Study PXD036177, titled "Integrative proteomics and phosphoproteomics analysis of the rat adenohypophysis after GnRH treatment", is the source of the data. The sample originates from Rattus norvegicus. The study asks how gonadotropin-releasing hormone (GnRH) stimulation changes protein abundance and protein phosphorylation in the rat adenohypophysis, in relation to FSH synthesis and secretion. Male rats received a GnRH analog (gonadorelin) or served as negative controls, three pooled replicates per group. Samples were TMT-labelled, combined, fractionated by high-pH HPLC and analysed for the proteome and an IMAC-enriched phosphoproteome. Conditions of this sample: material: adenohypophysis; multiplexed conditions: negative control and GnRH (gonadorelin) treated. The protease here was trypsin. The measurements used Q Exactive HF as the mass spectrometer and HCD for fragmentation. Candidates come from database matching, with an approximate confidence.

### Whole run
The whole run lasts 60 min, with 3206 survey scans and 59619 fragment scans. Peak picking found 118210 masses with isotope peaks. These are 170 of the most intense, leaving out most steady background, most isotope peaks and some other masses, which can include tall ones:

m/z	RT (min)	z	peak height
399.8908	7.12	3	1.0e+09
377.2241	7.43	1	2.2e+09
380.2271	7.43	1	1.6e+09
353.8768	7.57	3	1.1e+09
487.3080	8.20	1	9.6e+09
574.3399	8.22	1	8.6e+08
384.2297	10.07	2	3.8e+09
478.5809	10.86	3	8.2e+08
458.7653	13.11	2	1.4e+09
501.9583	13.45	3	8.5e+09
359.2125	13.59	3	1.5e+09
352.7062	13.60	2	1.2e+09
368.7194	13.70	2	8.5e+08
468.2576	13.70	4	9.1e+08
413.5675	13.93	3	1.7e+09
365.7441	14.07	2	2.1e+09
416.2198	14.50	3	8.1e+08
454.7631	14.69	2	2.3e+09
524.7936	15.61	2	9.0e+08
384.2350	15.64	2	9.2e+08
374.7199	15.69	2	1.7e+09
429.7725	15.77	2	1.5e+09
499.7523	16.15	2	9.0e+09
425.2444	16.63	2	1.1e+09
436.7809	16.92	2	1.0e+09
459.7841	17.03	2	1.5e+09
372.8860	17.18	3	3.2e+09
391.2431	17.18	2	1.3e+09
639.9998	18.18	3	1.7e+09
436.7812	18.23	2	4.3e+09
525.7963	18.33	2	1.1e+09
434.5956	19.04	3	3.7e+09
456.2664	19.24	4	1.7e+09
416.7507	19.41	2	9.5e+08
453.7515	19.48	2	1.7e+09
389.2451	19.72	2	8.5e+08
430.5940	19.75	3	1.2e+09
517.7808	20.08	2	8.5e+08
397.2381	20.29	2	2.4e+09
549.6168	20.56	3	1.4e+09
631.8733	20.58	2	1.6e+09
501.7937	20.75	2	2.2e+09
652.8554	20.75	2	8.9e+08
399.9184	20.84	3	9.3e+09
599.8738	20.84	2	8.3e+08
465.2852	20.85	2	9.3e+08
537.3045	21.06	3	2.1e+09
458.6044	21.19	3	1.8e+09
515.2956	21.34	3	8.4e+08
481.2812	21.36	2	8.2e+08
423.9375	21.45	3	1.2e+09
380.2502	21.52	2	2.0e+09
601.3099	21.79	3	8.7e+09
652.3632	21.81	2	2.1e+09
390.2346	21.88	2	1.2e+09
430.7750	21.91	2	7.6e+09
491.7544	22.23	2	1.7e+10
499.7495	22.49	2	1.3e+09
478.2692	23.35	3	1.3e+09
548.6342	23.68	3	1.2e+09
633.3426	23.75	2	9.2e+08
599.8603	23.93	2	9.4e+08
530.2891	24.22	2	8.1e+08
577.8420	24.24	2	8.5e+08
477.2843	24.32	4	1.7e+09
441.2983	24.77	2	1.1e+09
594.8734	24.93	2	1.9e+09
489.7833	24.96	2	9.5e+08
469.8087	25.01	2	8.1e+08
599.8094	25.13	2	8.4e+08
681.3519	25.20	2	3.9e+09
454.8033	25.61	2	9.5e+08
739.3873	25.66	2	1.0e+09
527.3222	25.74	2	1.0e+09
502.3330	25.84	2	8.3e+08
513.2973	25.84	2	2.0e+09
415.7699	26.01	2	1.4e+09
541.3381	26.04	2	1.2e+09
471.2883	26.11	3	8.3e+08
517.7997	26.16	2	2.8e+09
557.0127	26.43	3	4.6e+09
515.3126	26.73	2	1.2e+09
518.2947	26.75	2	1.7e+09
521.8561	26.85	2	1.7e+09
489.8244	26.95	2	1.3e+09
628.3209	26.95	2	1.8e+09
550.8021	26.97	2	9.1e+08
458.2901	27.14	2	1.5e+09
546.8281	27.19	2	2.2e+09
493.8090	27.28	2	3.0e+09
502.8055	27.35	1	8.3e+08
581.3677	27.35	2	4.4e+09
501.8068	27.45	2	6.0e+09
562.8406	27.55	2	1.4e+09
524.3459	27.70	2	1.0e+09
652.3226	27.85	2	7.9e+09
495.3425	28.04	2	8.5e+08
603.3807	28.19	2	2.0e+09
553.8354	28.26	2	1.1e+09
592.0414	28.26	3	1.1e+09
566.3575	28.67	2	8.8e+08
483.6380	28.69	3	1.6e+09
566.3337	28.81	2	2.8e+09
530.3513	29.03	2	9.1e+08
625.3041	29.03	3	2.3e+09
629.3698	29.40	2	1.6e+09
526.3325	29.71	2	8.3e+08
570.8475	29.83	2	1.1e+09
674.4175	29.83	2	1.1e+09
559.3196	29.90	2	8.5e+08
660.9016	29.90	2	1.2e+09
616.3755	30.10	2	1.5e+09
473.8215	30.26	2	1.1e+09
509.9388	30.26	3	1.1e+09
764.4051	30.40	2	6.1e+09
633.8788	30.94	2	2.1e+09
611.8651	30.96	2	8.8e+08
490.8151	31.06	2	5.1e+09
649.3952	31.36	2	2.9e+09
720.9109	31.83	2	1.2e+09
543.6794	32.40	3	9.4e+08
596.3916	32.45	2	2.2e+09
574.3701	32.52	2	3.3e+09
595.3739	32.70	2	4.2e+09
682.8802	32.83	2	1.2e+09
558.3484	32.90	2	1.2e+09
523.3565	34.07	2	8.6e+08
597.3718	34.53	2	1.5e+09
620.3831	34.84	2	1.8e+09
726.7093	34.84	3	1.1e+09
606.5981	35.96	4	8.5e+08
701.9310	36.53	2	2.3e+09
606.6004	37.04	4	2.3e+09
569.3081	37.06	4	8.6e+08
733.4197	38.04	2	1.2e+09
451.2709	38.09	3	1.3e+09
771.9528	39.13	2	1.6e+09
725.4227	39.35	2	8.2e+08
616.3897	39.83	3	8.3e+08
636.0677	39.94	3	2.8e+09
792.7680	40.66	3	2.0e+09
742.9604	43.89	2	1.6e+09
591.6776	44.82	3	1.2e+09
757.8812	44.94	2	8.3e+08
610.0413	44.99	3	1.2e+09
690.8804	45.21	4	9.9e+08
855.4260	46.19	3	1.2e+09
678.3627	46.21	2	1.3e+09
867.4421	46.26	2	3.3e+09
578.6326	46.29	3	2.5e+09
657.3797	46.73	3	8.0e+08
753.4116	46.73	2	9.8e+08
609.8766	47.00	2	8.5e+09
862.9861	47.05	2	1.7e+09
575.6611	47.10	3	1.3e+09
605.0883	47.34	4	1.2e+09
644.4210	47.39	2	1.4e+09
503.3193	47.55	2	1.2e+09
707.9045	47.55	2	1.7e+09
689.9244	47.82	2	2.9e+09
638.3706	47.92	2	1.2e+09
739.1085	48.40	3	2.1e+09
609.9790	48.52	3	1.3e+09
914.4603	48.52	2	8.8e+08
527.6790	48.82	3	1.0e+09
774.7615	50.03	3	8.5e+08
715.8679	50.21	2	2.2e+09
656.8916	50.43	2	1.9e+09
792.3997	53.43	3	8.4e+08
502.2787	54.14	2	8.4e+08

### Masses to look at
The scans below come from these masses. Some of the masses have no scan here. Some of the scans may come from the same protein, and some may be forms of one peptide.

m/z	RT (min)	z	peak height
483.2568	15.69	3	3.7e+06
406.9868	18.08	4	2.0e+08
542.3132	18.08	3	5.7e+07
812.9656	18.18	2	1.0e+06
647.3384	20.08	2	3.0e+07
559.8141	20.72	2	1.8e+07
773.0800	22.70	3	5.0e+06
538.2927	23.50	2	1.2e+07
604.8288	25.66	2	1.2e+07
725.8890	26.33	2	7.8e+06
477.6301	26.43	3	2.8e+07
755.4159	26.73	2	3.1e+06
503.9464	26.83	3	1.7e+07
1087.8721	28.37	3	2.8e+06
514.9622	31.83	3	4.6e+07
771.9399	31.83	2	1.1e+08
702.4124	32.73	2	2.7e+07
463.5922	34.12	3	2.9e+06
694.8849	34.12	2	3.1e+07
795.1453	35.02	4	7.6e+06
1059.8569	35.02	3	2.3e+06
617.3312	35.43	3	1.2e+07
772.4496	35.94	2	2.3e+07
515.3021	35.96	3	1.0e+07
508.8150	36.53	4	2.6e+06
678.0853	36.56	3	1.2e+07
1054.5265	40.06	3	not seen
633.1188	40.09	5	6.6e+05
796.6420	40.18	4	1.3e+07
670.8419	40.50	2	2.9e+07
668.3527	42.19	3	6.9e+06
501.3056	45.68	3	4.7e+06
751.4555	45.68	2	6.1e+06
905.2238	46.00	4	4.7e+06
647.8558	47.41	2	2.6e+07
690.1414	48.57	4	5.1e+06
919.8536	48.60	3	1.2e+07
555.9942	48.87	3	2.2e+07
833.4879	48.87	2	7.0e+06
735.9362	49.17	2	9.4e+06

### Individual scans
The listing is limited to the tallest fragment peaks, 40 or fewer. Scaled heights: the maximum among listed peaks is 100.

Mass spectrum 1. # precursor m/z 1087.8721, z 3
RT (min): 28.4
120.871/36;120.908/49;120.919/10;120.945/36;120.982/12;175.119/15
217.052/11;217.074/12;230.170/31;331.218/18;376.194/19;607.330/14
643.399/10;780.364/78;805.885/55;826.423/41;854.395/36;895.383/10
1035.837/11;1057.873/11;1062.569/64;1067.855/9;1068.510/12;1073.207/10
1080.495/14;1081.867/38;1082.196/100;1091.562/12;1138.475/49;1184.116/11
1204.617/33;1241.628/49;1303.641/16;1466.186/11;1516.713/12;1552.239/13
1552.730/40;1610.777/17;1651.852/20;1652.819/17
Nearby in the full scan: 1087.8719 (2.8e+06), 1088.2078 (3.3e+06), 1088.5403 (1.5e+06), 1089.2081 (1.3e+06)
Candidate peptides: {"(+229.16)-TFC(+57.02)SEPEK(+229.16)VDK(+229.16)DNEDFQESNR": "90%"}
Protein: Ceruloplasmin (Cp, P13635)
Fragment assignments:
  175.119 y1
  376.194 y3
  780.364 y6
  895.383 y7
  1138.475 y9
  1610.777 y11
  805.885 y11++
  1091.562 y14++
  1204.617 y16++
  1466.186 y20++
  331.218 b1
  854.395 b5
  1080.495 b7
  1651.852 b10
  826.423 b10++
  1062.569 b12++
  1184.116 b14++
  1241.628 b15++
  1303.641 y18-H2O++
  1081.867 p-H2O+++
  1082.196 p-NH3+++
  230.170 cleaved tag

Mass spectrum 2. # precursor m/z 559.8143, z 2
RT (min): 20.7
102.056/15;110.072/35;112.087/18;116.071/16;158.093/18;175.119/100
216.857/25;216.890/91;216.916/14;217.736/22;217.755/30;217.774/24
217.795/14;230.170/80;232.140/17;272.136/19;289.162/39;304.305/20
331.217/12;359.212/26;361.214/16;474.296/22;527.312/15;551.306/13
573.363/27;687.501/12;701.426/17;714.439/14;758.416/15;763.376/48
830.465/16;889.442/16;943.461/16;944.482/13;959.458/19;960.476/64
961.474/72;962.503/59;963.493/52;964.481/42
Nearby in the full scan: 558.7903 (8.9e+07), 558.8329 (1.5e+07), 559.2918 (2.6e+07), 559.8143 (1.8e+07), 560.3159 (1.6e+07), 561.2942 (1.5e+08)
Candidate peptides: {"(+229.16)-MIVQENR": "99%"}
Protein: Armadillo repeat containing 6 (Armc6, A0A8I5ZPH0)
Fragment assignments:
  175.119 y1
  289.162 y2
  758.416 y6
  361.214 b1
  474.296 b2
  573.363 b3
  701.426 b4
  830.465 b5
  158.093 y1-NH3
  272.136 y2-NH3
  551.306 p-NH3++
  102.056 E immonium
  112.087 R-NH3 immonium
  230.170 cleaved tag

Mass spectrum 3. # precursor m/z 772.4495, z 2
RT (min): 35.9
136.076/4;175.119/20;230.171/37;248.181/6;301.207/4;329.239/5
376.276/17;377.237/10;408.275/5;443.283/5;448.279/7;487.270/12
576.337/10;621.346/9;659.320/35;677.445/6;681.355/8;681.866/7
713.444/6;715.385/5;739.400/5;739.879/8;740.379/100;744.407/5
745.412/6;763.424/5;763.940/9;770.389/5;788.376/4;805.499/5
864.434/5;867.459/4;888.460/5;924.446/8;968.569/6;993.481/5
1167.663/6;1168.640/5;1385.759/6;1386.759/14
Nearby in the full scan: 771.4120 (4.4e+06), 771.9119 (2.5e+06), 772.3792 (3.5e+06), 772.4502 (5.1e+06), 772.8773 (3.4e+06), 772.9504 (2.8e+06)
Candidate peptides: {"(+229.16)-FAQYQSTIK(+229.16)": "99%"}
Protein: Golgin subfamily A member 4 (Golga4, Q5U4E6)
Fragment assignments:
  376.276 y1
  677.445 y4
  805.499 y5
  968.569 y6
  1167.663 y8
  377.237 b1
  448.279 b2
  576.337 b3
  739.400 b4
  867.459 b5
  1168.640 b8
  763.940 p-NH3++
  136.076 Y immonium
  230.171 cleaved tag

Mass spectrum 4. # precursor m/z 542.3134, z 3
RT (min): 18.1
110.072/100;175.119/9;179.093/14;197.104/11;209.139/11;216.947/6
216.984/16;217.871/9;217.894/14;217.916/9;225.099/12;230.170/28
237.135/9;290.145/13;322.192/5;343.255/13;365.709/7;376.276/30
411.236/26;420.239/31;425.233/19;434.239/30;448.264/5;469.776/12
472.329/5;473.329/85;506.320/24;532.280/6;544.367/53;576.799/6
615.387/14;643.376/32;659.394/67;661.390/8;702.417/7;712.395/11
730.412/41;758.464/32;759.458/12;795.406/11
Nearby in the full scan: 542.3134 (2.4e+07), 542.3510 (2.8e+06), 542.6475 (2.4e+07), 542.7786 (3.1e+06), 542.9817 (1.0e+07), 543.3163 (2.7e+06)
Candidate peptides: {"(+229.16)-IYHSHVDAPK(+229.16)": "99%"}
Protein: Ceruloplasmin (Cp, P13635)
Fragment assignments:
  376.276 y1
  473.329 y2
  544.367 y3
  659.394 y4
  758.464 y5
  448.264 y6++
  343.255 b1
  506.320 b2
  643.376 b3
  322.192 b3++
  730.412 b4
  365.709 b4++
  434.239 b5++
  576.799 b8++
  712.395 b4-H2O
  425.233 b5-H2O++
  532.280 b7-H2O++
  615.387 a3
  702.417 a4
  197.104 int(HS-CO)
  209.139 int(HV-CO)
  225.099 int(HS)
  237.135 int(HV)
  110.072 H immonium
  230.170 cleaved tag

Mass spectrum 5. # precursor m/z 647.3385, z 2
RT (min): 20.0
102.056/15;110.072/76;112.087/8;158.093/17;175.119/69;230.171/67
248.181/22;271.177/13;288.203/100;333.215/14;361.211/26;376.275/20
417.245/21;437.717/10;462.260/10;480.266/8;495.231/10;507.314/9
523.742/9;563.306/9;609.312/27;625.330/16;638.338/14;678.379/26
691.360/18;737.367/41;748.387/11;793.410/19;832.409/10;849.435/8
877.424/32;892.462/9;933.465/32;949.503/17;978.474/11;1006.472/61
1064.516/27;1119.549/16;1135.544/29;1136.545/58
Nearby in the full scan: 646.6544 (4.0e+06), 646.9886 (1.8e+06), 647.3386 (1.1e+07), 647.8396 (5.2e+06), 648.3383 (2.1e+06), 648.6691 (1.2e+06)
Candidate peptides: {"(+229.16)-MTTQGEELR": "99%"}
Protein: Golgin subfamily A member 4 (Golga4, Q5U4E6)
Fragment assignments:
  175.119 y1
  288.203 y2
  417.245 y3
  832.409 y7
  933.465 y8
  361.211 b1
  462.260 b2
  563.306 b3
  691.360 b4
  748.387 b5
  877.424 b6
  1006.472 b7
  1119.549 b8
  158.093 y1-NH3
  271.177 y2-NH3
  333.215 a1
  849.435 a6
  978.474 a7
  638.338 p-H2O++
  102.056 E immonium
  112.087 R-NH3 immonium
  230.171 cleaved tag

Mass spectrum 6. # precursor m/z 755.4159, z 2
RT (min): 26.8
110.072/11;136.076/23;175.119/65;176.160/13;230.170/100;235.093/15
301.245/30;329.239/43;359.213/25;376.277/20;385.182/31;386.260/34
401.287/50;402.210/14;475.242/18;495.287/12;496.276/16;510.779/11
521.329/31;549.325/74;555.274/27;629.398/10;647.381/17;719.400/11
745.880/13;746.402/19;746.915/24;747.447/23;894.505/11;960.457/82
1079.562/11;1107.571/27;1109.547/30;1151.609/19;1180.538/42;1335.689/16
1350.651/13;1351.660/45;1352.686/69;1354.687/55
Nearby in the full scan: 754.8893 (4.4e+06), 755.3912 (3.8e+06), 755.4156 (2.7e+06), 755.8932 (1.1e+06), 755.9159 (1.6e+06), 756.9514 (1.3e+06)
Candidate peptides: {"(+229.16)-EHQQELDILR": "99%"}
Protein: Golgin subfamily A member 4 (Golga4, Q5U4E6)
Fragment assignments:
  175.119 y1
  401.287 y3
  629.398 y5
  1151.609 y9
  359.213 b1
  496.276 b2
  1109.547 b7
  555.274 b7++
  746.402 p-H2O++
  110.072 H immonium
  230.170 cleaved tag

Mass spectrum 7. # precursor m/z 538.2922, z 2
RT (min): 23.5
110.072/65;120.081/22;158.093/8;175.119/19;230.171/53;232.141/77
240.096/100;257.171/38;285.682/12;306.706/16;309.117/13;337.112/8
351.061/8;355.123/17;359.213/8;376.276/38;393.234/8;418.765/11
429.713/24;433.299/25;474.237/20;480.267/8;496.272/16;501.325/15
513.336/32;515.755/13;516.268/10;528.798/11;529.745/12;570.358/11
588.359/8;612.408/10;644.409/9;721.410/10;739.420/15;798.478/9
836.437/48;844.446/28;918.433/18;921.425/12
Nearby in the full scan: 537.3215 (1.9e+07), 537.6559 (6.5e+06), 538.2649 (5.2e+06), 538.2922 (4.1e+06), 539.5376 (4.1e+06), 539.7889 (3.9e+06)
Candidate peptides: {"(+229.16)-LGTPMDGR": "90%"}
Protein: Golgin subfamily A member 4 (Golga4, Q5U4E6)
Fragment assignments:
  175.119 y1
  232.141 y2
  501.325 b3
  844.446 b6
  158.093 y1-NH3
  230.171 cleaved tag

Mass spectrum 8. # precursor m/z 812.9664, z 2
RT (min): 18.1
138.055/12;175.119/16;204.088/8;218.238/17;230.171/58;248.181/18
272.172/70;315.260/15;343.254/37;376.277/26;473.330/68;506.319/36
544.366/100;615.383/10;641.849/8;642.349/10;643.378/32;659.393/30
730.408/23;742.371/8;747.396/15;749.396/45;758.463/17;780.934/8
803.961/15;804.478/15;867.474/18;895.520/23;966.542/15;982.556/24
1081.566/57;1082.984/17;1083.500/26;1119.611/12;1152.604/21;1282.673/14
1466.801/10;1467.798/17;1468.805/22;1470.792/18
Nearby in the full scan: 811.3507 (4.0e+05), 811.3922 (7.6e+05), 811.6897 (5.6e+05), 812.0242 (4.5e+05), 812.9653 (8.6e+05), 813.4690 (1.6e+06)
Same neutral mass as scan 4, at another charge and at about the same time. The peaks in common include that scan's b2, b3, b4, y1, y2, y3, y4 and y5.
Candidate peptides: {"(+229.16)-IYHSHVDAPK(+229.16)": "99%"}
Protein: Ceruloplasmin (Cp, P13635)
Fragment assignments:
  376.277 y1
  473.330 y2
  544.366 y3
  659.393 y4
  758.463 y5
  895.520 y6
  982.556 y7
  1119.611 y8
  1282.673 y9
  641.849 y9++
  343.254 b1
  506.319 b2
  643.378 b3
  730.408 b4
  867.474 b5
  966.542 b6
  1081.566 b7
  1152.604 b8
  315.260 a1
  615.383 a3
  803.961 p-H2O++
  230.171 cleaved tag
  642.349 y9++ iso1

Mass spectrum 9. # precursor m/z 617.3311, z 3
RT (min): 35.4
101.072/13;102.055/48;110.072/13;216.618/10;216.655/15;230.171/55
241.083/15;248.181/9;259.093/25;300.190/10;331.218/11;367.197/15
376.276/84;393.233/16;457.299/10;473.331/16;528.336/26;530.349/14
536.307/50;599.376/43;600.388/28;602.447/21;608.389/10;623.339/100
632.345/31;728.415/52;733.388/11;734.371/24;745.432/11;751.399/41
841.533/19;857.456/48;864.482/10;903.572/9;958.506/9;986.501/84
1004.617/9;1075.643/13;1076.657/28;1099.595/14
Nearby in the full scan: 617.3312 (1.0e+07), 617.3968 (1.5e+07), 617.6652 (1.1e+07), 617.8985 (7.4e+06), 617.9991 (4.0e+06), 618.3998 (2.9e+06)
Candidate peptides: {"(+229.16)-VQAAEEELQSC(+57.02)K(+229.16)": "99%"}
Protein: Golgin subfamily A member 4 (Golga4, Q5U4E6)
Fragment assignments:
  376.276 y1
  536.307 y2
  623.339 y3
  751.399 y4
  864.482 y5
  457.299 b2
  528.336 b3
  599.376 b4
  728.415 b5
  857.456 b6
  986.501 b7
  1099.595 b8
  733.388 y4-H2O
  734.371 y4-NH3
  367.197 y4-H2O++
  958.506 a7
  241.083 int(EE-H2O)
  259.093 int(EE)
  101.072 Q immonium
  102.055 E immonium
  230.171 cleaved tag

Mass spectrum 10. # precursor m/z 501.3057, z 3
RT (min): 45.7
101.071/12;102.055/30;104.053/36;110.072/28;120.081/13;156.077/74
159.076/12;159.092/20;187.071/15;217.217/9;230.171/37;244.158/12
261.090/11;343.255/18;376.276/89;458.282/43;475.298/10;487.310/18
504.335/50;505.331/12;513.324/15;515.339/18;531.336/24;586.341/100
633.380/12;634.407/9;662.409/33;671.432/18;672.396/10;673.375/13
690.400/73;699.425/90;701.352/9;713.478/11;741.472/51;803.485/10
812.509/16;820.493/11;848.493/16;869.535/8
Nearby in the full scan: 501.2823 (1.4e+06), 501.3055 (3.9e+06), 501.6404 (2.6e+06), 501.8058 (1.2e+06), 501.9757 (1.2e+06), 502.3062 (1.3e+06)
Candidate peptides: {"(+229.16)-LDQLLGEQK(+229.16)": "99%"}
Protein: ATP-binding cassette, subfamily G (WHITE), member 3-like 3 (Abcg3l2, A0A0G2JTZ9)
Fragment assignments:
  376.276 y1
  504.335 y2
  633.380 y3
  690.400 y4
  803.485 y5
  343.255 b1
  458.282 b2
  586.341 b3
  699.425 b4
  812.509 b5
  869.535 b6
  487.310 y2-NH3
  244.158 y2-NH3++
  673.375 y4-NH3
  671.432 a4
  159.076 int(GE-CO)
  187.071 int(GE)
  101.071 Q immonium
  102.055 E immonium
  230.171 cleaved tag

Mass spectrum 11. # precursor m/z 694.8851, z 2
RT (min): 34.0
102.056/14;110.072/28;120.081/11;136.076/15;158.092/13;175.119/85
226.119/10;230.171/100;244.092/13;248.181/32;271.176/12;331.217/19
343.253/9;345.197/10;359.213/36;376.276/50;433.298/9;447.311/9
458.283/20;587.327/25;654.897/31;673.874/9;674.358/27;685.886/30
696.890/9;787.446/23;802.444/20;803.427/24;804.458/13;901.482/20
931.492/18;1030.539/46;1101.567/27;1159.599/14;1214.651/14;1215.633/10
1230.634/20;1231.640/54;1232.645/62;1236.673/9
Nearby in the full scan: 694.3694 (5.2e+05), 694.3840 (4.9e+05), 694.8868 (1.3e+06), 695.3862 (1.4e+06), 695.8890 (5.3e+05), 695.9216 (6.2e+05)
Candidate peptides: {"(+229.16)-EVESLNEALR": "99%"}
Protein: Golgin subfamily A member 4 (Golga4, Q5U4E6)
Fragment assignments:
  175.119 y1
  802.444 y7
  931.492 y8
  359.213 b1
  458.283 b2
  587.327 b3
  674.358 b4
  787.446 b5
  901.482 b6
  1030.539 b7
  1101.567 b8
  1214.651 b9
  158.092 y1-NH3
  271.176 y2-NH3
  331.217 a1
  685.886 p-H2O++
  244.092 int(NE)
  102.056 E immonium
  230.171 cleaved tag

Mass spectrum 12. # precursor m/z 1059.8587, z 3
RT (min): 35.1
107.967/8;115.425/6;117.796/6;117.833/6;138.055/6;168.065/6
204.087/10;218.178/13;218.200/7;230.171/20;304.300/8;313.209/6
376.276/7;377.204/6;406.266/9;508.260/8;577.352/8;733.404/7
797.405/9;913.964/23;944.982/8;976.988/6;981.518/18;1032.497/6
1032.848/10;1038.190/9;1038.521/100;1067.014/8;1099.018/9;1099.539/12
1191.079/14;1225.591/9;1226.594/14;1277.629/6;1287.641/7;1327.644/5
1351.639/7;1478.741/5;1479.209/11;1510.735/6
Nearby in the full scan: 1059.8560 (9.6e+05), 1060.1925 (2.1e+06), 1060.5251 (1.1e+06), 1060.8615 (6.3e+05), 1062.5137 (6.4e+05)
Candidate peptides: {"(+229.16)-M(+15.99)FTTAPENVDK(+229.16)EDEDFQESNK(+229.16)": "90%"}
Protein: Ceruloplasmin (Cp, P13635)
Fragment assignments:
  376.276 y1
  577.352 y3
  981.518 y6
  1225.591 y8
  913.964 y11++
  1191.079 y16++
  1226.594 y17++
  1327.644 y19++
  377.204 b1
  797.405 b5
  1351.639 b10
  976.988 b13++
  1099.018 b15++
  733.404 b5-CH4SO
  1287.641 b10-CH4SO
  1032.497 b14-H2O++
  1038.521 p-CH4SO+++
  230.171 cleaved tag

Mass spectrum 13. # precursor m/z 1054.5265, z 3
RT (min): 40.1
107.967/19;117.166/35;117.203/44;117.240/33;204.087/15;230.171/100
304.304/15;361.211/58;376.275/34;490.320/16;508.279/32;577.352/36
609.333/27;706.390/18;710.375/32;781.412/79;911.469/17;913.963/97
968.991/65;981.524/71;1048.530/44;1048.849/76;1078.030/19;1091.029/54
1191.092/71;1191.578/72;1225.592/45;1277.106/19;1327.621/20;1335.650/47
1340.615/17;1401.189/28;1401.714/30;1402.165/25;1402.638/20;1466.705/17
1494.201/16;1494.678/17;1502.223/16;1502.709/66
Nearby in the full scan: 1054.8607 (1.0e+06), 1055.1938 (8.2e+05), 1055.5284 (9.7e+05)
Compared with scan 12, the neutral mass is about 16.00 Da lighter. The peaks in common include scan 12's y1, y3, y6, y8, y11++ and y16++. Shifted by that mass, divided by the ion's charge: that scan's b1 to 361.211, b5 to 781.412, b10 to 1335.650, b13++ to 968.991, b15++ to 1091.029.
Candidate peptides: {"(+229.16)-MFTTAPENVDK(+229.16)EDEDFQESNK(+229.16)": "99%"}
Protein: Ceruloplasmin (Cp, P13635)
Fragment assignments:
  376.275 y1
  490.320 y2
  577.352 y3
  706.390 y4
  981.524 y6
  1225.592 y8
  1340.615 y9
  913.963 y11++
  1078.030 y14++
  1191.092 y16++
  1277.106 y18++
  1401.189 y20++
  361.211 b1
  508.279 b2
  609.333 b3
  710.375 b4
  781.412 b5
  1335.650 b10
  911.469 b12++
  968.991 b13++
  1091.029 b15++
  1048.530 p-H2O+++
  1048.849 p-NH3+++
  230.171 cleaved tag

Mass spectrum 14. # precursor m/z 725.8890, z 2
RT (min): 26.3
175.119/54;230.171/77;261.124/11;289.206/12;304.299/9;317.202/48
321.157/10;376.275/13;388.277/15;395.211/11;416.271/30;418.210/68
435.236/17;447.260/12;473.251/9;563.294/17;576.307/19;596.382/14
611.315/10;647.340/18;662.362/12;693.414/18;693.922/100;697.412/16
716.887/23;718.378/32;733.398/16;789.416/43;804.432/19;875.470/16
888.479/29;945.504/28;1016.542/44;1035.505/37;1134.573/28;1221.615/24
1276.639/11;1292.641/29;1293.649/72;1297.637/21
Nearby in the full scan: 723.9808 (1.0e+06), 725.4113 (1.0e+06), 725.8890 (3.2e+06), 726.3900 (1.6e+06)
Candidate peptides: {"(+229.16)-SVC(+57.02)AAAVGAPYR": "99%"}
Protein: Golgin subfamily A member 4 (Golga4, Q5U4E6)
Fragment assignments:
  175.119 y1
  435.236 y3
  563.294 y5
  662.362 y6
  733.398 y7
  804.432 y8
  875.470 y9
  1035.505 y10
  1134.573 y11
  317.202 b1
  416.271 b2
  576.307 b3
  647.340 b4
  718.378 b5
  789.416 b6
  888.479 b7
  945.504 b8
  1016.542 b9
  321.157 y2-NH3
  418.210 y3-NH3
  289.206 a1
  388.277 a2
  716.887 p-H2O++
  261.124 int(PY)
  230.171 cleaved tag

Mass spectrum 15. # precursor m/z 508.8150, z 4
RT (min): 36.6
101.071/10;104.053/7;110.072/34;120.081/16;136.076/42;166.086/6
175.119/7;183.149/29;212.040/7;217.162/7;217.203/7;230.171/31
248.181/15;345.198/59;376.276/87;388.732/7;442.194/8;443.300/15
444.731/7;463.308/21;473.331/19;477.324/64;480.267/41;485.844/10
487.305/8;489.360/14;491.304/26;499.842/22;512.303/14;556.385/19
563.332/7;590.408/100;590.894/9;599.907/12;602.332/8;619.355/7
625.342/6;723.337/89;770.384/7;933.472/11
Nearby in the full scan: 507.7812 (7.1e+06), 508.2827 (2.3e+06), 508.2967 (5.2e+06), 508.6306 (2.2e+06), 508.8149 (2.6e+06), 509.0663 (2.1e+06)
Candidate peptides: {"(+229.16)-K(+229.16)LQGILSQSQDK(+229.16)": "99%"}
Protein: Golgin subfamily A member 4 (Golga4, Q5U4E6)
Fragment assignments:
  376.276 y1
  491.304 y2
  443.300 b4++
  499.842 b5++
  556.385 b6++
  599.907 b7++
  602.332 y3-NH3
  590.894 b7-H2O++
  101.071 Q immonium
  230.171 cleaved tag

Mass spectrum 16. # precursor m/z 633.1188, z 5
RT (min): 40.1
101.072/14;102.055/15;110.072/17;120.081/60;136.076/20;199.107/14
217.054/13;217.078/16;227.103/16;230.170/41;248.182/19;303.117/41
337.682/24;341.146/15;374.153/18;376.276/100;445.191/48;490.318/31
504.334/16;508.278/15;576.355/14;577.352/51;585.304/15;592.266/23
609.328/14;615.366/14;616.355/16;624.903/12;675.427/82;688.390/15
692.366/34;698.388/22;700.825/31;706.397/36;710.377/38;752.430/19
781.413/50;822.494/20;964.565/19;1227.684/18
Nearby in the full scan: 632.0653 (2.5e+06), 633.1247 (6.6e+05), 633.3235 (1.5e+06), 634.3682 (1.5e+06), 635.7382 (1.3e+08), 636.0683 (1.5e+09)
Same neutral mass as scan 13, in a different charge state and at about the same time. The peaks in common include scan 13's b2, b3, b4, b5, y1, y2, y3 and y4.
Candidate peptides: {"(+229.16)-MFTTAPENVDK(+229.16)EDEDFQESNK(+229.16)": "90%"}
Protein: Ceruloplasmin (Cp, P13635)
Fragment assignments:
  376.276 y1
  490.318 y2
  577.352 y3
  706.397 y4
  508.278 b2
  609.328 b3
  710.377 b4
  781.413 b5
  688.390 y4-H2O
  692.366 b4-H2O
  199.107 int(PE-CO)
  227.103 int(PE)
  341.146 int(PEN)
  101.072 Q immonium
  102.055 E immonium
  120.081 F immonium
  230.170 cleaved tag

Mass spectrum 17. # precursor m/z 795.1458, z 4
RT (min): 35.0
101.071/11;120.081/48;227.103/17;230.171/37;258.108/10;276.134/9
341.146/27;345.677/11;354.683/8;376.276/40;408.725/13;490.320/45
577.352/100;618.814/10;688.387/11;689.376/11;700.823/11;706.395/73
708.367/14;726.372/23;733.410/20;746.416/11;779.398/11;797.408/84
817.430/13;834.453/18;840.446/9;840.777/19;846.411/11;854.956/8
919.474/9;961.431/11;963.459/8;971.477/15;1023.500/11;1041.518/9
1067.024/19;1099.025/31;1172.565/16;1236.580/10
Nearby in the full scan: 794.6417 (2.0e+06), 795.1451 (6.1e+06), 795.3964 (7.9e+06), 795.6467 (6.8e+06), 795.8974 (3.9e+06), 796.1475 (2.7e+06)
Same neutral mass as scan 12, in a different charge state and at about the same time. Recurring here: scan 12's b5, b15++, y1 and y3.
Candidate peptides: {"(+229.16)-M(+15.99)FTTAPENVDK(+229.16)EDEDFQESNK(+229.16)": "99%"}
Protein: Ceruloplasmin (Cp, P13635)
Fragment assignments:
  376.276 y1
  490.320 y2
  577.352 y3
  706.395 y4
  834.453 y5
  971.477 y12++
  726.372 b4
  797.408 b5
  1023.500 b7
  854.956 b11++
  919.474 b12++
  1041.518 b14++
  1099.025 b15++
  1172.565 b16++
  1236.580 b17++
  688.387 y4-H2O
  817.430 y5-NH3
  408.725 y5-H2O++
  733.410 b5-CH4SO
  779.398 b5-H2O
  227.103 int(PE)
  258.108 int(QE)
  276.134 int(FQ)
  341.146 int(PEN)
  101.071 Q immonium
  120.081 F immonium
  230.171 cleaved tag

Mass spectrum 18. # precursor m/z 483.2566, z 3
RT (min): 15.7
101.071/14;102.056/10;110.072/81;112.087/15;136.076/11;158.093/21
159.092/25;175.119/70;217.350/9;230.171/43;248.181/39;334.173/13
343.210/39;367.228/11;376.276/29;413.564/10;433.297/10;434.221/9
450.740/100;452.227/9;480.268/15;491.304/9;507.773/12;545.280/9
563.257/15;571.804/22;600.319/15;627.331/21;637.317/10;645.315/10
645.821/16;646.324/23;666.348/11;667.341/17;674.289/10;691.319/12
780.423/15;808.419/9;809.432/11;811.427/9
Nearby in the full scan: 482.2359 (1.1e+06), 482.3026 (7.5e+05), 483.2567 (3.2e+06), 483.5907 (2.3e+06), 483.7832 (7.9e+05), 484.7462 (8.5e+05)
Candidate peptides: {"(+229.16)-ERELQEQMR": "99%"}
Protein: Golgin subfamily A member 4 (Golga4, Q5U4E6)
Fragment assignments:
  175.119 y1
  434.221 y3
  563.257 y4
  691.319 y5
  545.280 y8++
  507.773 b6++
  571.804 b7++
  637.317 b8++
  158.093 y1-NH3
  674.289 y5-NH3
  627.331 b3-NH3
  101.071 Q immonium
  102.056 E immonium
  112.087 R-NH3 immonium
  230.171 cleaved tag
Probable co-eluting peptide: (+229.16)-HQDGLWHPAR, charge 3, m/z 482.59; its peaks: y3 343.210, y4 480.268, y5 666.348, b4 667.341, b5 780.423

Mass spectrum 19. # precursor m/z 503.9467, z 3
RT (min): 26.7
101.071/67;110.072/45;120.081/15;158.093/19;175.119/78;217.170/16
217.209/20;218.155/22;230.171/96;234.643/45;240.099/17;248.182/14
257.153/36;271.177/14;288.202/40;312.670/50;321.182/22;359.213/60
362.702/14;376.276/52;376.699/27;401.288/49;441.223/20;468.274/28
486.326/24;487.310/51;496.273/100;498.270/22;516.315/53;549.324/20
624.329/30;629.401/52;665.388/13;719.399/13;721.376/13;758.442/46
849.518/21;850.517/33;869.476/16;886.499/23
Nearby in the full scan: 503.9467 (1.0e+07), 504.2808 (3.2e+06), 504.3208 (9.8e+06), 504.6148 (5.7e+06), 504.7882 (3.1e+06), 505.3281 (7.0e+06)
Same neutral mass as scan 6, at another charge and at about the same time. The peaks in common include that scan's b1, b2, y1, y3 and y5.
Candidate peptides: {"(+229.16)-EHQQELDILR": "99%"}
Protein: Golgin subfamily A member 4 (Golga4, Q5U4E6)
Fragment assignments:
  175.119 y1
  288.202 y2
  401.288 y3
  516.315 y4
  629.401 y5
  758.442 y6
  886.499 y7
  359.213 b1
  496.273 b2
  624.329 b3
  312.670 b3++
  376.699 b4++
  441.223 b5++
  158.093 y1-NH3
  271.177 y2-NH3
  869.476 y7-NH3
  468.274 a2
  498.270 p-NH3+++
  101.071 Q immonium
  110.072 H immonium
  230.171 cleaved tag

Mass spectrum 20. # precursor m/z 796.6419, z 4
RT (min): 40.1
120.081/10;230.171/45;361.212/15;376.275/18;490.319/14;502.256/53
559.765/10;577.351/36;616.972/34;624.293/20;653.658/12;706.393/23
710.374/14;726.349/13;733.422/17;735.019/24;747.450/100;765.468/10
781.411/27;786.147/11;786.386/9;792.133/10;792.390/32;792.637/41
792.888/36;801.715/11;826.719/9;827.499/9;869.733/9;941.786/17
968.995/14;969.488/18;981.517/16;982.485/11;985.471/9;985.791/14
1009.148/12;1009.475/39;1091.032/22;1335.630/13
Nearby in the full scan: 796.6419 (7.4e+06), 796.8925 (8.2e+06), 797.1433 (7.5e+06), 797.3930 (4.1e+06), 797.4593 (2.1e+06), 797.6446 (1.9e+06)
Against scan 13, this peptide measures about 21.98 Da heavier. The peaks in common include that scan's b5, b10, b13++, y1, y2, y3, y4 and y6.
Candidate peptides: {"(+229.16)-MFTTAPENVDK(+229.16)EDEDFQESNK(+229.16) plus a sodium ion in place of a proton (+21.982 Da), site not determined": "90%"}
Protein: Ceruloplasmin (Cp, P13635)
Fragment assignments:
  376.275 y1
  490.319 y2
  577.351 y3
  706.393 y4
  981.517 y6
  559.765 y7++
  624.293 y8++
  616.972 y11+++
  726.349 y14+++
  801.715 y16+++
  941.786 y20+++
  361.212 b1
  710.374 b4
  781.411 b5
  1335.630 b10
  968.995 b13++
  792.133 p-H2O++++
  792.390 p-NH3++++
  120.081 F immonium
  230.171 cleaved tag
  792.637 p-NH3++++ iso1
  792.888 p-NH3++++ iso2
  969.488 b13++ iso1

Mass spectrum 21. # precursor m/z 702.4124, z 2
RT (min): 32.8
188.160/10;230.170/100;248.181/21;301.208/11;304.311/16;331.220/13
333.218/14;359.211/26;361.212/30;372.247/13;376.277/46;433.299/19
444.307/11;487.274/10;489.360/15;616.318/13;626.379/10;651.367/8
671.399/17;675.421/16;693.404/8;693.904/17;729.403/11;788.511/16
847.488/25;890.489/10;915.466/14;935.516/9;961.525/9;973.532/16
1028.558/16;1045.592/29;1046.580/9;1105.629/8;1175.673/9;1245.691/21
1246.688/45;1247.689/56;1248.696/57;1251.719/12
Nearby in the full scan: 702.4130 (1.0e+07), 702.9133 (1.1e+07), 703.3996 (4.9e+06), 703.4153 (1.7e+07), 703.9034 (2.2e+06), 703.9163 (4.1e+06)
Candidate peptides: {"(+229.16)-EQELGELK(+229.16)": "99%"}
Protein: Golgin subfamily A member 4 (Golga4, Q5U4E6)
Fragment assignments:
  376.277 y1
  489.360 y2
  675.421 y4
  788.511 y5
  359.211 b1
  487.274 b2
  616.318 b3
  729.403 b4
  915.466 b6
  1028.558 b7
  331.220 a1
  693.404 p-H2O++
  693.904 p-NH3++
  230.170 cleaved tag

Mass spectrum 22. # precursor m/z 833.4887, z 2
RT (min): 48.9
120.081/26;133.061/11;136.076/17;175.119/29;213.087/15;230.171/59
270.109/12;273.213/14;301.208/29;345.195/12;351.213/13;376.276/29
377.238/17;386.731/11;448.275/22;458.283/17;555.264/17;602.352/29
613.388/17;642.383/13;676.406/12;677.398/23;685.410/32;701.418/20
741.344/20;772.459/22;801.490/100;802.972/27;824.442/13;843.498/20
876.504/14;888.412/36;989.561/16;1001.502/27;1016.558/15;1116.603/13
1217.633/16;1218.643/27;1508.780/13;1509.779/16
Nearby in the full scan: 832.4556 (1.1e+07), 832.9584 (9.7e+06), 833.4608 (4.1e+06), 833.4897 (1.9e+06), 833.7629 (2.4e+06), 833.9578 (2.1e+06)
Candidate peptides: {"(+229.16)-DIFTGLIGPM(+15.99)K(+229.16)": "90%"}
Protein: Ceruloplasmin (Cp, P13635)
Fragment assignments:
  376.276 y1
  345.195 b1
  458.283 b2
  876.504 b6
  602.352 y3-H2O
  613.388 y4-CH4SO
  801.490 p-CH4SO++
  120.081 F immonium
  230.171 cleaved tag

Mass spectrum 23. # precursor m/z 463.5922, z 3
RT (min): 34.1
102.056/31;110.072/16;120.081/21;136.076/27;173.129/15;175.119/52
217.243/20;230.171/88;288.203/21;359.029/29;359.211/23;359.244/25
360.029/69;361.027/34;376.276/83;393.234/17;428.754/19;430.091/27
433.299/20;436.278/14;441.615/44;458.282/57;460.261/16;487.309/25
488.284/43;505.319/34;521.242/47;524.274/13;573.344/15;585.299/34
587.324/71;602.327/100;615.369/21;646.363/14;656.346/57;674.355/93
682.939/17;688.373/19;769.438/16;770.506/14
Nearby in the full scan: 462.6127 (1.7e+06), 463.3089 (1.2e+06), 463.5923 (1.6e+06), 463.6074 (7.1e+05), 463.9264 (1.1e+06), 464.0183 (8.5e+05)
The same neutral mass as scan 11, at another charge and at about the same time. Shared peaks include that scan's b1, b2, b3, b4 and y1.
Candidate peptides: {"(+229.16)-EVESLNEALR": "99%"}
Protein: Golgin subfamily A member 4 (Golga4, Q5U4E6)
Fragment assignments:
  175.119 y1
  288.203 y2
  359.244 y3
  488.284 y4
  602.327 y5
  359.211 b1
  458.282 b2
  587.324 b3
  674.355 b4
  585.299 y5-NH3
  656.346 b4-H2O
  769.438 b5-H2O
  646.363 a4
  102.056 E immonium
  230.171 cleaved tag

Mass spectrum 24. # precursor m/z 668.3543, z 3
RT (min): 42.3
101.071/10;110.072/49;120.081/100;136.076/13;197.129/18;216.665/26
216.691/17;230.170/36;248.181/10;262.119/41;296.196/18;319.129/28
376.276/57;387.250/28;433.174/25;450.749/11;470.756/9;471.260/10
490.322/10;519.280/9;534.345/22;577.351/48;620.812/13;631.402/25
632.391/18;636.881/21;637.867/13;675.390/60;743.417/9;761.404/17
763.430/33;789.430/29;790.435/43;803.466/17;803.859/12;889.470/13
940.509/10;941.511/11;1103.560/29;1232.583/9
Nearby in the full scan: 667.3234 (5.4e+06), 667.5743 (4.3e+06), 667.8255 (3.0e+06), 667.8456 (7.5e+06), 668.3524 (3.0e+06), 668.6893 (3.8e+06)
Candidate peptides: {"(+229.16)-MSALEQVDHWSNK(+229.16)": "99%"}
Protein: Golgin subfamily A member 4 (Golga4, Q5U4E6)
Fragment assignments:
  376.276 y1
  490.322 y2
  577.351 y3
  763.430 y4
  450.749 y5++
  519.280 b3
  761.404 b5
  889.470 b6
  1103.560 b8
  620.812 b9++
  101.071 Q immonium
  110.072 H immonium
  230.170 cleaved tag

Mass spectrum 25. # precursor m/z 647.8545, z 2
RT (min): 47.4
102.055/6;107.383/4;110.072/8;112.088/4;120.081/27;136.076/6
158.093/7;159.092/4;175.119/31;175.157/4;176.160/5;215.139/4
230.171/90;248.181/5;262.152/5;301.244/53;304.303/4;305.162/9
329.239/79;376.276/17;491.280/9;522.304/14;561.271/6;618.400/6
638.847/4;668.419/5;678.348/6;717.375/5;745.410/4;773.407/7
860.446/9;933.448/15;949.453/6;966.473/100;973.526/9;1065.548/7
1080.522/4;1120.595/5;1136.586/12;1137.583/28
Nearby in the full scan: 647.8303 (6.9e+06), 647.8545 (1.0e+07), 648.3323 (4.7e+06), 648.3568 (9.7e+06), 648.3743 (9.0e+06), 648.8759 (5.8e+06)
Candidate peptides: {"(+229.16)-VPSMESLFR": "98%"}
Protein: Golgin subfamily A member 4 (Golga4, Q5U4E6)
Fragment assignments:
  175.119 y1
  522.304 y4
  966.473 y8
  329.239 b1
  773.407 b5
  860.446 b6
  973.526 b7
  1120.595 b8
  158.093 y1-NH3
  305.162 y2-NH3
  949.453 y8-NH3
  301.244 a1
  745.410 a5
  638.847 p-H2O++
  102.055 E immonium
  112.088 R-NH3 immonium
  120.081 F immonium
  230.171 cleaved tag

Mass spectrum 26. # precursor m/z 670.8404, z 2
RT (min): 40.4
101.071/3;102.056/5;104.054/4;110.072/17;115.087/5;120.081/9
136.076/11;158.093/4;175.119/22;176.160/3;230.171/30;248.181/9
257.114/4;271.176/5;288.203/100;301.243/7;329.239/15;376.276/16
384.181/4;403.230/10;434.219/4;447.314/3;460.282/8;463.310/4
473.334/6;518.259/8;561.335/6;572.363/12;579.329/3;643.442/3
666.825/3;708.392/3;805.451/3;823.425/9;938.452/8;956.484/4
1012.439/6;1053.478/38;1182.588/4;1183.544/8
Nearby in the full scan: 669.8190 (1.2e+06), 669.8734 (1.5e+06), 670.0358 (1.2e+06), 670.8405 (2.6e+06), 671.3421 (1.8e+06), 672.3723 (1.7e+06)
Candidate peptides: {"(+229.16)-VMTFDDDIR": "99%"}
Protein: Armadillo repeat containing 6 (Armc6, A0A8I5ZPH0)
Fragment assignments:
  175.119 y1
  288.203 y2
  403.230 y3
  518.259 y4
  1012.439 y8
  329.239 b1
  460.282 b2
  561.335 b3
  708.392 b4
  823.425 b5
  938.452 b6
  1053.478 b7
  158.093 y1-NH3
  271.176 y2-NH3
  301.243 a1
  104.054 M immonium
  120.081 F immonium
  230.171 cleaved tag

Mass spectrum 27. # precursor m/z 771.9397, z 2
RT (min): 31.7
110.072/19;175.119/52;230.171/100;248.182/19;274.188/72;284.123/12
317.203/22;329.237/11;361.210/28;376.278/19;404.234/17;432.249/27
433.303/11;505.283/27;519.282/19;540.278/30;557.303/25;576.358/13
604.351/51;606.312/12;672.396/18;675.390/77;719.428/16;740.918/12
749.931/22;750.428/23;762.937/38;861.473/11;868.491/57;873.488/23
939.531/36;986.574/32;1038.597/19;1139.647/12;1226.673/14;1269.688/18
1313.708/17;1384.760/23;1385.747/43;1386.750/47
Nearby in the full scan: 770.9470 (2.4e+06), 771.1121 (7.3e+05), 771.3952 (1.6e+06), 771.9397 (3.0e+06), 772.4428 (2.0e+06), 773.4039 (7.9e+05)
Candidate peptides: {"(+229.16)-SSTVAPTLPGEVR": "99%"}
Protein: Ceruloplasmin (Cp, P13635)
Fragment assignments:
  175.119 y1
  274.188 y2
  557.303 y5
  868.491 y8
  939.531 y9
  1038.597 y10
  1139.647 y11
  1226.673 y12
  317.203 b1
  404.234 b2
  505.283 b3
  604.351 b4
  675.390 b5
  873.488 b7
  986.574 b8
  1269.688 b11
  540.278 y5-NH3
  576.358 a4
  762.937 p-H2O++
  284.123 int(PGE)
  230.171 cleaved tag

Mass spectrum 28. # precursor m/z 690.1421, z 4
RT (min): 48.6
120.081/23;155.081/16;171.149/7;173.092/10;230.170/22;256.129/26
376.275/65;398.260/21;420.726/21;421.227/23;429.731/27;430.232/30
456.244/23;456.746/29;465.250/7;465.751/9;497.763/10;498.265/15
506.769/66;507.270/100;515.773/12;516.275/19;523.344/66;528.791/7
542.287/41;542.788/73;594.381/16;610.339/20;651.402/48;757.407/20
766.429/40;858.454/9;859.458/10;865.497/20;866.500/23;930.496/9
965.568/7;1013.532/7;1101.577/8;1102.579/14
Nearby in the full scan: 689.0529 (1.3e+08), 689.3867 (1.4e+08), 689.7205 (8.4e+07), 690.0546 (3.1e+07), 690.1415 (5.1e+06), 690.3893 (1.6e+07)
Candidate peptides: {"(+229.16)-LTEAVTGQDVTLAGLQGQLEQK(+229.16)": "60%", "(+229.16)-QASPSGTPTPEADTTLLK(+229.16)QK(+229.16)": "10%"}
Protein: Golgin subfamily A member 4 (Golga4, Q5U4E6), if the peptide is right
Fragment assignments under the best match:
  376.275 y1
  230.170 cleaved tag

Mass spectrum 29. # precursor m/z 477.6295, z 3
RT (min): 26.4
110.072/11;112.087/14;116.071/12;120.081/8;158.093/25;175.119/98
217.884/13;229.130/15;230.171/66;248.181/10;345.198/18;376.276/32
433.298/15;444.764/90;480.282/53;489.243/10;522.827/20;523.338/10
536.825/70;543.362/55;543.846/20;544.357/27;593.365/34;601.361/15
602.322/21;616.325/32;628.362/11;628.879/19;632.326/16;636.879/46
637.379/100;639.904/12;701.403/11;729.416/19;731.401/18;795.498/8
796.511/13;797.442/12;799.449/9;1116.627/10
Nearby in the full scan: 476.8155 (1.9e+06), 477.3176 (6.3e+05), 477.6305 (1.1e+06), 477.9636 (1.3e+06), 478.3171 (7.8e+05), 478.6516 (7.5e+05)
Candidate peptides: {"(+229.16)-DK(+229.16)ADAILAR": "99%"}
Protein: Golgin subfamily A member 4 (Golga4, Q5U4E6)
Fragment assignments:
  175.119 y1
  543.362 y5
  543.846 y8++
  345.198 b1
  444.764 b4++
  480.282 b5++
  536.825 b6++
  593.365 b7++
  628.879 b8++
  158.093 y1-NH3
  229.130 y2-NH3
  112.087 R-NH3 immonium
  230.171 cleaved tag

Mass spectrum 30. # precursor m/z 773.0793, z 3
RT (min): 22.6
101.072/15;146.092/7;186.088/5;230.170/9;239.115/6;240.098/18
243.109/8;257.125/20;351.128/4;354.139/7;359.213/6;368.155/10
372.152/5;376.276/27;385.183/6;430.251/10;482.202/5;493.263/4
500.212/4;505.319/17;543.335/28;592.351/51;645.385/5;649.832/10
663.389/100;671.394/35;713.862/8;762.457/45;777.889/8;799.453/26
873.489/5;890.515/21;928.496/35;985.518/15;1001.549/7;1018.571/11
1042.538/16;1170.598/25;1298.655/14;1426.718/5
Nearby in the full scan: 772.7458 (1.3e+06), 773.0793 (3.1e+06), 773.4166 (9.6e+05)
Candidate peptides: {"(+229.16)-EALQQEGGQQQQVASEK(+229.16) at M+1": "99%"}
Protein: Golgin subfamily A member 4 (Golga4, Q5U4E6)
Fragment assignments:
  376.276 y1
  505.319 y2
  592.351 y3
  663.389 y4
  762.457 y5
  890.515 y6
  1018.571 y7
  359.213 b1
  430.251 b2
  543.335 b3
  671.394 b4
  799.453 b5
  928.496 b6
  985.518 b7
  1042.538 b8
  1170.598 b9
  1298.655 b10
  1426.718 b11
  645.385 y4-H2O
  873.489 y6-NH3
  1001.549 y7-NH3
  186.088 int(GQ)
  243.109 int(GGQ)
  257.125 int(QQ)
  372.152 int(QEGG)
  385.183 int(QQQ)
  101.072 Q immonium
  230.170 cleaved tag

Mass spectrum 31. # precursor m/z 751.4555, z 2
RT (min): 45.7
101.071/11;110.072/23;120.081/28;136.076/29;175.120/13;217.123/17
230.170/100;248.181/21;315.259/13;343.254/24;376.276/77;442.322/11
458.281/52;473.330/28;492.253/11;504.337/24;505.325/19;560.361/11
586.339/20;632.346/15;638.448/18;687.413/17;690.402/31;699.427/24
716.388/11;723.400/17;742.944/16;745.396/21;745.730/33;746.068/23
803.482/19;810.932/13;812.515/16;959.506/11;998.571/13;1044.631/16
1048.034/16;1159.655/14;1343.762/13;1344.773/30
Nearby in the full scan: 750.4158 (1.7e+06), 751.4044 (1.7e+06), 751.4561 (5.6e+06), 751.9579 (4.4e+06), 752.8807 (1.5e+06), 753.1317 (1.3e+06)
The same neutral mass as scan 10, at another charge and at about the same time. The peaks in common include that scan's b2, b3, b4, b5, y1, y2, y4 and y5.
Candidate peptides: {"(+229.16)-LDQLLGEQK(+229.16)": "95%"}
Protein: ATP-binding cassette, subfamily G (WHITE), member 3-like 3 (Abcg3l2, A0A0G2JTZ9)
Fragment assignments:
  376.276 y1
  504.337 y2
  690.402 y4
  803.482 y5
  1044.631 y7
  1159.655 y8
  343.254 b1
  458.281 b2
  586.339 b3
  699.427 b4
  812.515 b5
  998.571 b7
  315.259 a1
  742.944 p-NH3++
  101.071 Q immonium
  230.170 cleaved tag

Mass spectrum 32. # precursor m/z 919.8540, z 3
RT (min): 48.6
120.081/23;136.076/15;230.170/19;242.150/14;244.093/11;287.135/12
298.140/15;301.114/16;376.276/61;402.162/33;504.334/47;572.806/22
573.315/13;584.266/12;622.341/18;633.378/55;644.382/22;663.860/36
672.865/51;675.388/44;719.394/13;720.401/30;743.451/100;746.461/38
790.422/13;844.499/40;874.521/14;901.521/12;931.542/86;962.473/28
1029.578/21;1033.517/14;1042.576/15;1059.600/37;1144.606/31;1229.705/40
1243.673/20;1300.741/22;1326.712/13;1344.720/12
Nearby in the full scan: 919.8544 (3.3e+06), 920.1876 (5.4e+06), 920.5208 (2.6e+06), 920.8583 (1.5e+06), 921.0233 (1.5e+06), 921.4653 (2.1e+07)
Candidate peptides: {"(+229.16)-LTEAVTGQDVTLAGLQGQLEQK(+229.16)": "99%"}
Protein: Golgin subfamily A member 4 (Golga4, Q5U4E6)
Fragment assignments:
  376.276 y1
  504.334 y2
  633.378 y3
  746.461 y4
  874.521 y5
  931.542 y6
  1059.600 y7
  1229.705 y9
  1300.741 y10
  644.382 b4
  743.451 b5
  844.499 b6
  901.521 b7
  1029.578 b8
  1144.606 b9
  1243.673 b10
  1344.720 b11
  1042.576 y7-NH3
  1326.712 b11-H2O
  242.150 int(LQ)
  244.093 int(QD)
  287.135 int(TGQ)
  301.114 int(GQD)
  402.162 int(TGQD)
  230.170 cleaved tag

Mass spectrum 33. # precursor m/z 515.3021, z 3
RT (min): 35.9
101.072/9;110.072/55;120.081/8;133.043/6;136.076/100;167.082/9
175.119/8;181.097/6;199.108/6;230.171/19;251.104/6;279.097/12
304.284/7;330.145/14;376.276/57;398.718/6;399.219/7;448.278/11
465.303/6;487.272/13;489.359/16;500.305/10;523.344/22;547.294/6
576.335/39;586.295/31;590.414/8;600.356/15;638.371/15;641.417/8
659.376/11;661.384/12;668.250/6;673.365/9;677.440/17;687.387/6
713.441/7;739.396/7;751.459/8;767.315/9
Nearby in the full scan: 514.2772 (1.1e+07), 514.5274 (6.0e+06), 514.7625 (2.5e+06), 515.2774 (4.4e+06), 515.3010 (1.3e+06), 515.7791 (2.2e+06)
The same neutral mass as scan 3, in a different charge state and at about the same time. Recurring here: scan 3's b2, b3, b4, y1 and y4.
Candidate peptides: {"(+229.16)-FAQYQSTIK(+229.16)": "99%"}
Protein: Golgin subfamily A member 4 (Golga4, Q5U4E6)
Fragment assignments:
  376.276 y1
  489.359 y2
  590.414 y3
  677.440 y4
  448.278 b2
  576.335 b3
  739.396 b4
  101.072 Q immonium
  120.081 F immonium
  136.076 Y immonium
  230.171 cleaved tag

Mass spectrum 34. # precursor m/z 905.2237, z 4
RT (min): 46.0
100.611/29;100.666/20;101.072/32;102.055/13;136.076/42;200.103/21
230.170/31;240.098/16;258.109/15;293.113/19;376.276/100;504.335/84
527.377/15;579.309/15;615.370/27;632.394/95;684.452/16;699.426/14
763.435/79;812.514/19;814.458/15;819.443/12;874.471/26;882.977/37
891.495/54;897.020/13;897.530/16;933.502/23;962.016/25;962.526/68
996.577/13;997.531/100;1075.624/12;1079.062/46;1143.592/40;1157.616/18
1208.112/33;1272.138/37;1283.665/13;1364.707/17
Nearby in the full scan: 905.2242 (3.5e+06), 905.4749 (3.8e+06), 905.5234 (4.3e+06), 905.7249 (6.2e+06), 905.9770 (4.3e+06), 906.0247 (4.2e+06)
Candidate peptides: {"(+229.16)-LDLLQAQQSTTHAQTGAYEEQLAQMQQK(+229.16)": "99%"}
Protein: Golgin subfamily A member 4 (Golga4, Q5U4E6)
Fragment assignments:
  376.276 y1
  504.335 y2
  632.394 y3
  763.435 y4
  891.495 y5
  962.526 y6
  1075.624 y7
  684.452 b4
  812.514 b5
  882.977 b14++
  933.502 b15++
  962.016 b16++
  997.531 b17++
  1079.062 b18++
  1143.592 b19++
  1208.112 b20++
  1272.138 b21++
  615.370 y3-NH3
  874.471 y5-NH3
  200.103 int(QA)
  240.098 int(EQ-H2O)
  258.109 int(EQ)
  293.113 int(YE)
  101.072 Q immonium
  102.055 E immonium
  136.076 Y immonium
  230.170 cleaved tag

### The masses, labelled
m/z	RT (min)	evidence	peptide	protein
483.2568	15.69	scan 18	(+229.16)-ERELQEQMR	Golga4
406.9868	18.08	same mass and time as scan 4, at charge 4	(+229.16)-IYHSHVDAPK(+229.16)	Cp
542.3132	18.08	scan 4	(+229.16)-IYHSHVDAPK(+229.16)	Cp
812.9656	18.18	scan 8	(+229.16)-IYHSHVDAPK(+229.16)	Cp
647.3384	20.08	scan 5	(+229.16)-MTTQGEELR	Golga4
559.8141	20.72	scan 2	(+229.16)-MIVQENR	Armc6
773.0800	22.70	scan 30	(+229.16)-EALQQEGGQQQQVASEK(+229.16) at M+1	Golga4
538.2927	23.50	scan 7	(+229.16)-LGTPMDGR	Golga4
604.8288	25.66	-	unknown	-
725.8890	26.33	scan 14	(+229.16)-SVC(+57.02)AAAVGAPYR	Golga4
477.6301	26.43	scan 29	(+229.16)-DK(+229.16)ADAILAR	Golga4
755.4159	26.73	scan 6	(+229.16)-EHQQELDILR	Golga4
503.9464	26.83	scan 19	(+229.16)-EHQQELDILR	Golga4
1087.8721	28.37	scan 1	(+229.16)-TFC(+57.02)SEPEK(+229.16)VDK(+229.16)DNEDFQESNR	Cp
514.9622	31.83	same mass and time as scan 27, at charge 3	(+229.16)-SSTVAPTLPGEVR	Cp
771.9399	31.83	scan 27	(+229.16)-SSTVAPTLPGEVR	Cp
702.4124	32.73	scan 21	(+229.16)-EQELGELK(+229.16)	Golga4
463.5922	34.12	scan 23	(+229.16)-EVESLNEALR	Golga4
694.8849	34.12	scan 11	(+229.16)-EVESLNEALR	Golga4
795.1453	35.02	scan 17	(+229.16)-M(+15.99)FTTAPENVDK(+229.16)EDEDFQESNK(+229.16)	Cp
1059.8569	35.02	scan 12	(+229.16)-M(+15.99)FTTAPENVDK(+229.16)EDEDFQESNK(+229.16)	Cp
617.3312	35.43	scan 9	(+229.16)-VQAAEEELQSC(+57.02)K(+229.16)	Golga4
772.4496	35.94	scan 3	(+229.16)-FAQYQSTIK(+229.16)	Golga4
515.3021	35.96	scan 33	(+229.16)-FAQYQSTIK(+229.16)	Golga4
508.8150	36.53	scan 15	(+229.16)-K(+229.16)LQGILSQSQDK(+229.16)	Golga4
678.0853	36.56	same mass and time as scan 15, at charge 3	(+229.16)-K(+229.16)LQGILSQSQDK(+229.16)	Golga4
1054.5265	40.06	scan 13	(+229.16)-MFTTAPENVDK(+229.16)EDEDFQESNK(+229.16)	Cp
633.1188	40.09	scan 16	(+229.16)-MFTTAPENVDK(+229.16)EDEDFQESNK(+229.16)	Cp
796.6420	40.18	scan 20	(+229.16)-MFTTAPENVDK(+229.16)EDEDFQESNK(+229.16) with a sodium ion in place of a proton (+21.982 Da) (unlocalised)	Cp
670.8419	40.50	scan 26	(+229.16)-VMTFDDDIR	Armc6
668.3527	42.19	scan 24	(+229.16)-MSALEQVDHWSNK(+229.16)	Golga4
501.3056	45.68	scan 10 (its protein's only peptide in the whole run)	(+229.16)-LDQLLGEQK(+229.16)	Abcg3l2 (rests on one peptide)
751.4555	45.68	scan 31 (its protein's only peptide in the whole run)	(+229.16)-LDQLLGEQK(+229.16)	Abcg3l2 (rests on one peptide)
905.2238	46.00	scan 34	(+229.16)-LDLLQAQQSTTHAQTGAYEEQLAQMQQK(+229.16)	Golga4
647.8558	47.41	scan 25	(+229.16)-VPSMESLFR	Golga4
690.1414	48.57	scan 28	(+229.16)-LTEAVTGQDVTLAGLQGQLEQK(+229.16) (uncertain)	Golga4, if the peptide is right
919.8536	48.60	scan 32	(+229.16)-LTEAVTGQDVTLAGLQGQLEQK(+229.16)	Golga4
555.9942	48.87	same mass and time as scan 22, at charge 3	(+229.16)-DIFTGLIGPM(+15.99)K(+229.16)	Cp
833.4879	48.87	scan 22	(+229.16)-DIFTGLIGPM(+15.99)K(+229.16)	Cp
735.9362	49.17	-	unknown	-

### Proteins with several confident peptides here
- Scans 1, 4, 8, 12, 13, 16, 17, 20, 22 and 27: 5 peptides of Ceruloplasmin (Cp, P13635). These scans cover residues 177-186, 237-257, 542-552, 593-613 and 837-849 of its 1059 residues.
- Scans 2 and 26: 2 peptides of Armadillo repeat containing 6 (Armc6, A0A8I5ZPH0). These scans cover residues 223-231 and 243-249 of its 450 residues.
- Scans 3, 5, 6, 7, 9, 11, 14, 15, 18, 19, 21, 23, 24, 25, 29, 30, 32, 33 and 34: 16 peptides of Golgin subfamily A member 4 (Golga4, Q5U4E6). These scans cover residues 102-110, 205-216, 441-449, 550-558, 846-873, 1111-1118, 1138-1159, 1219-1230, 1282-1290, 1362-1378, 1470-1482, 1494-1502, 1574-1583, 1949-1956, 1991-2000 and 2177-2188 of its 2259 residues. Scan 28 may belong here too.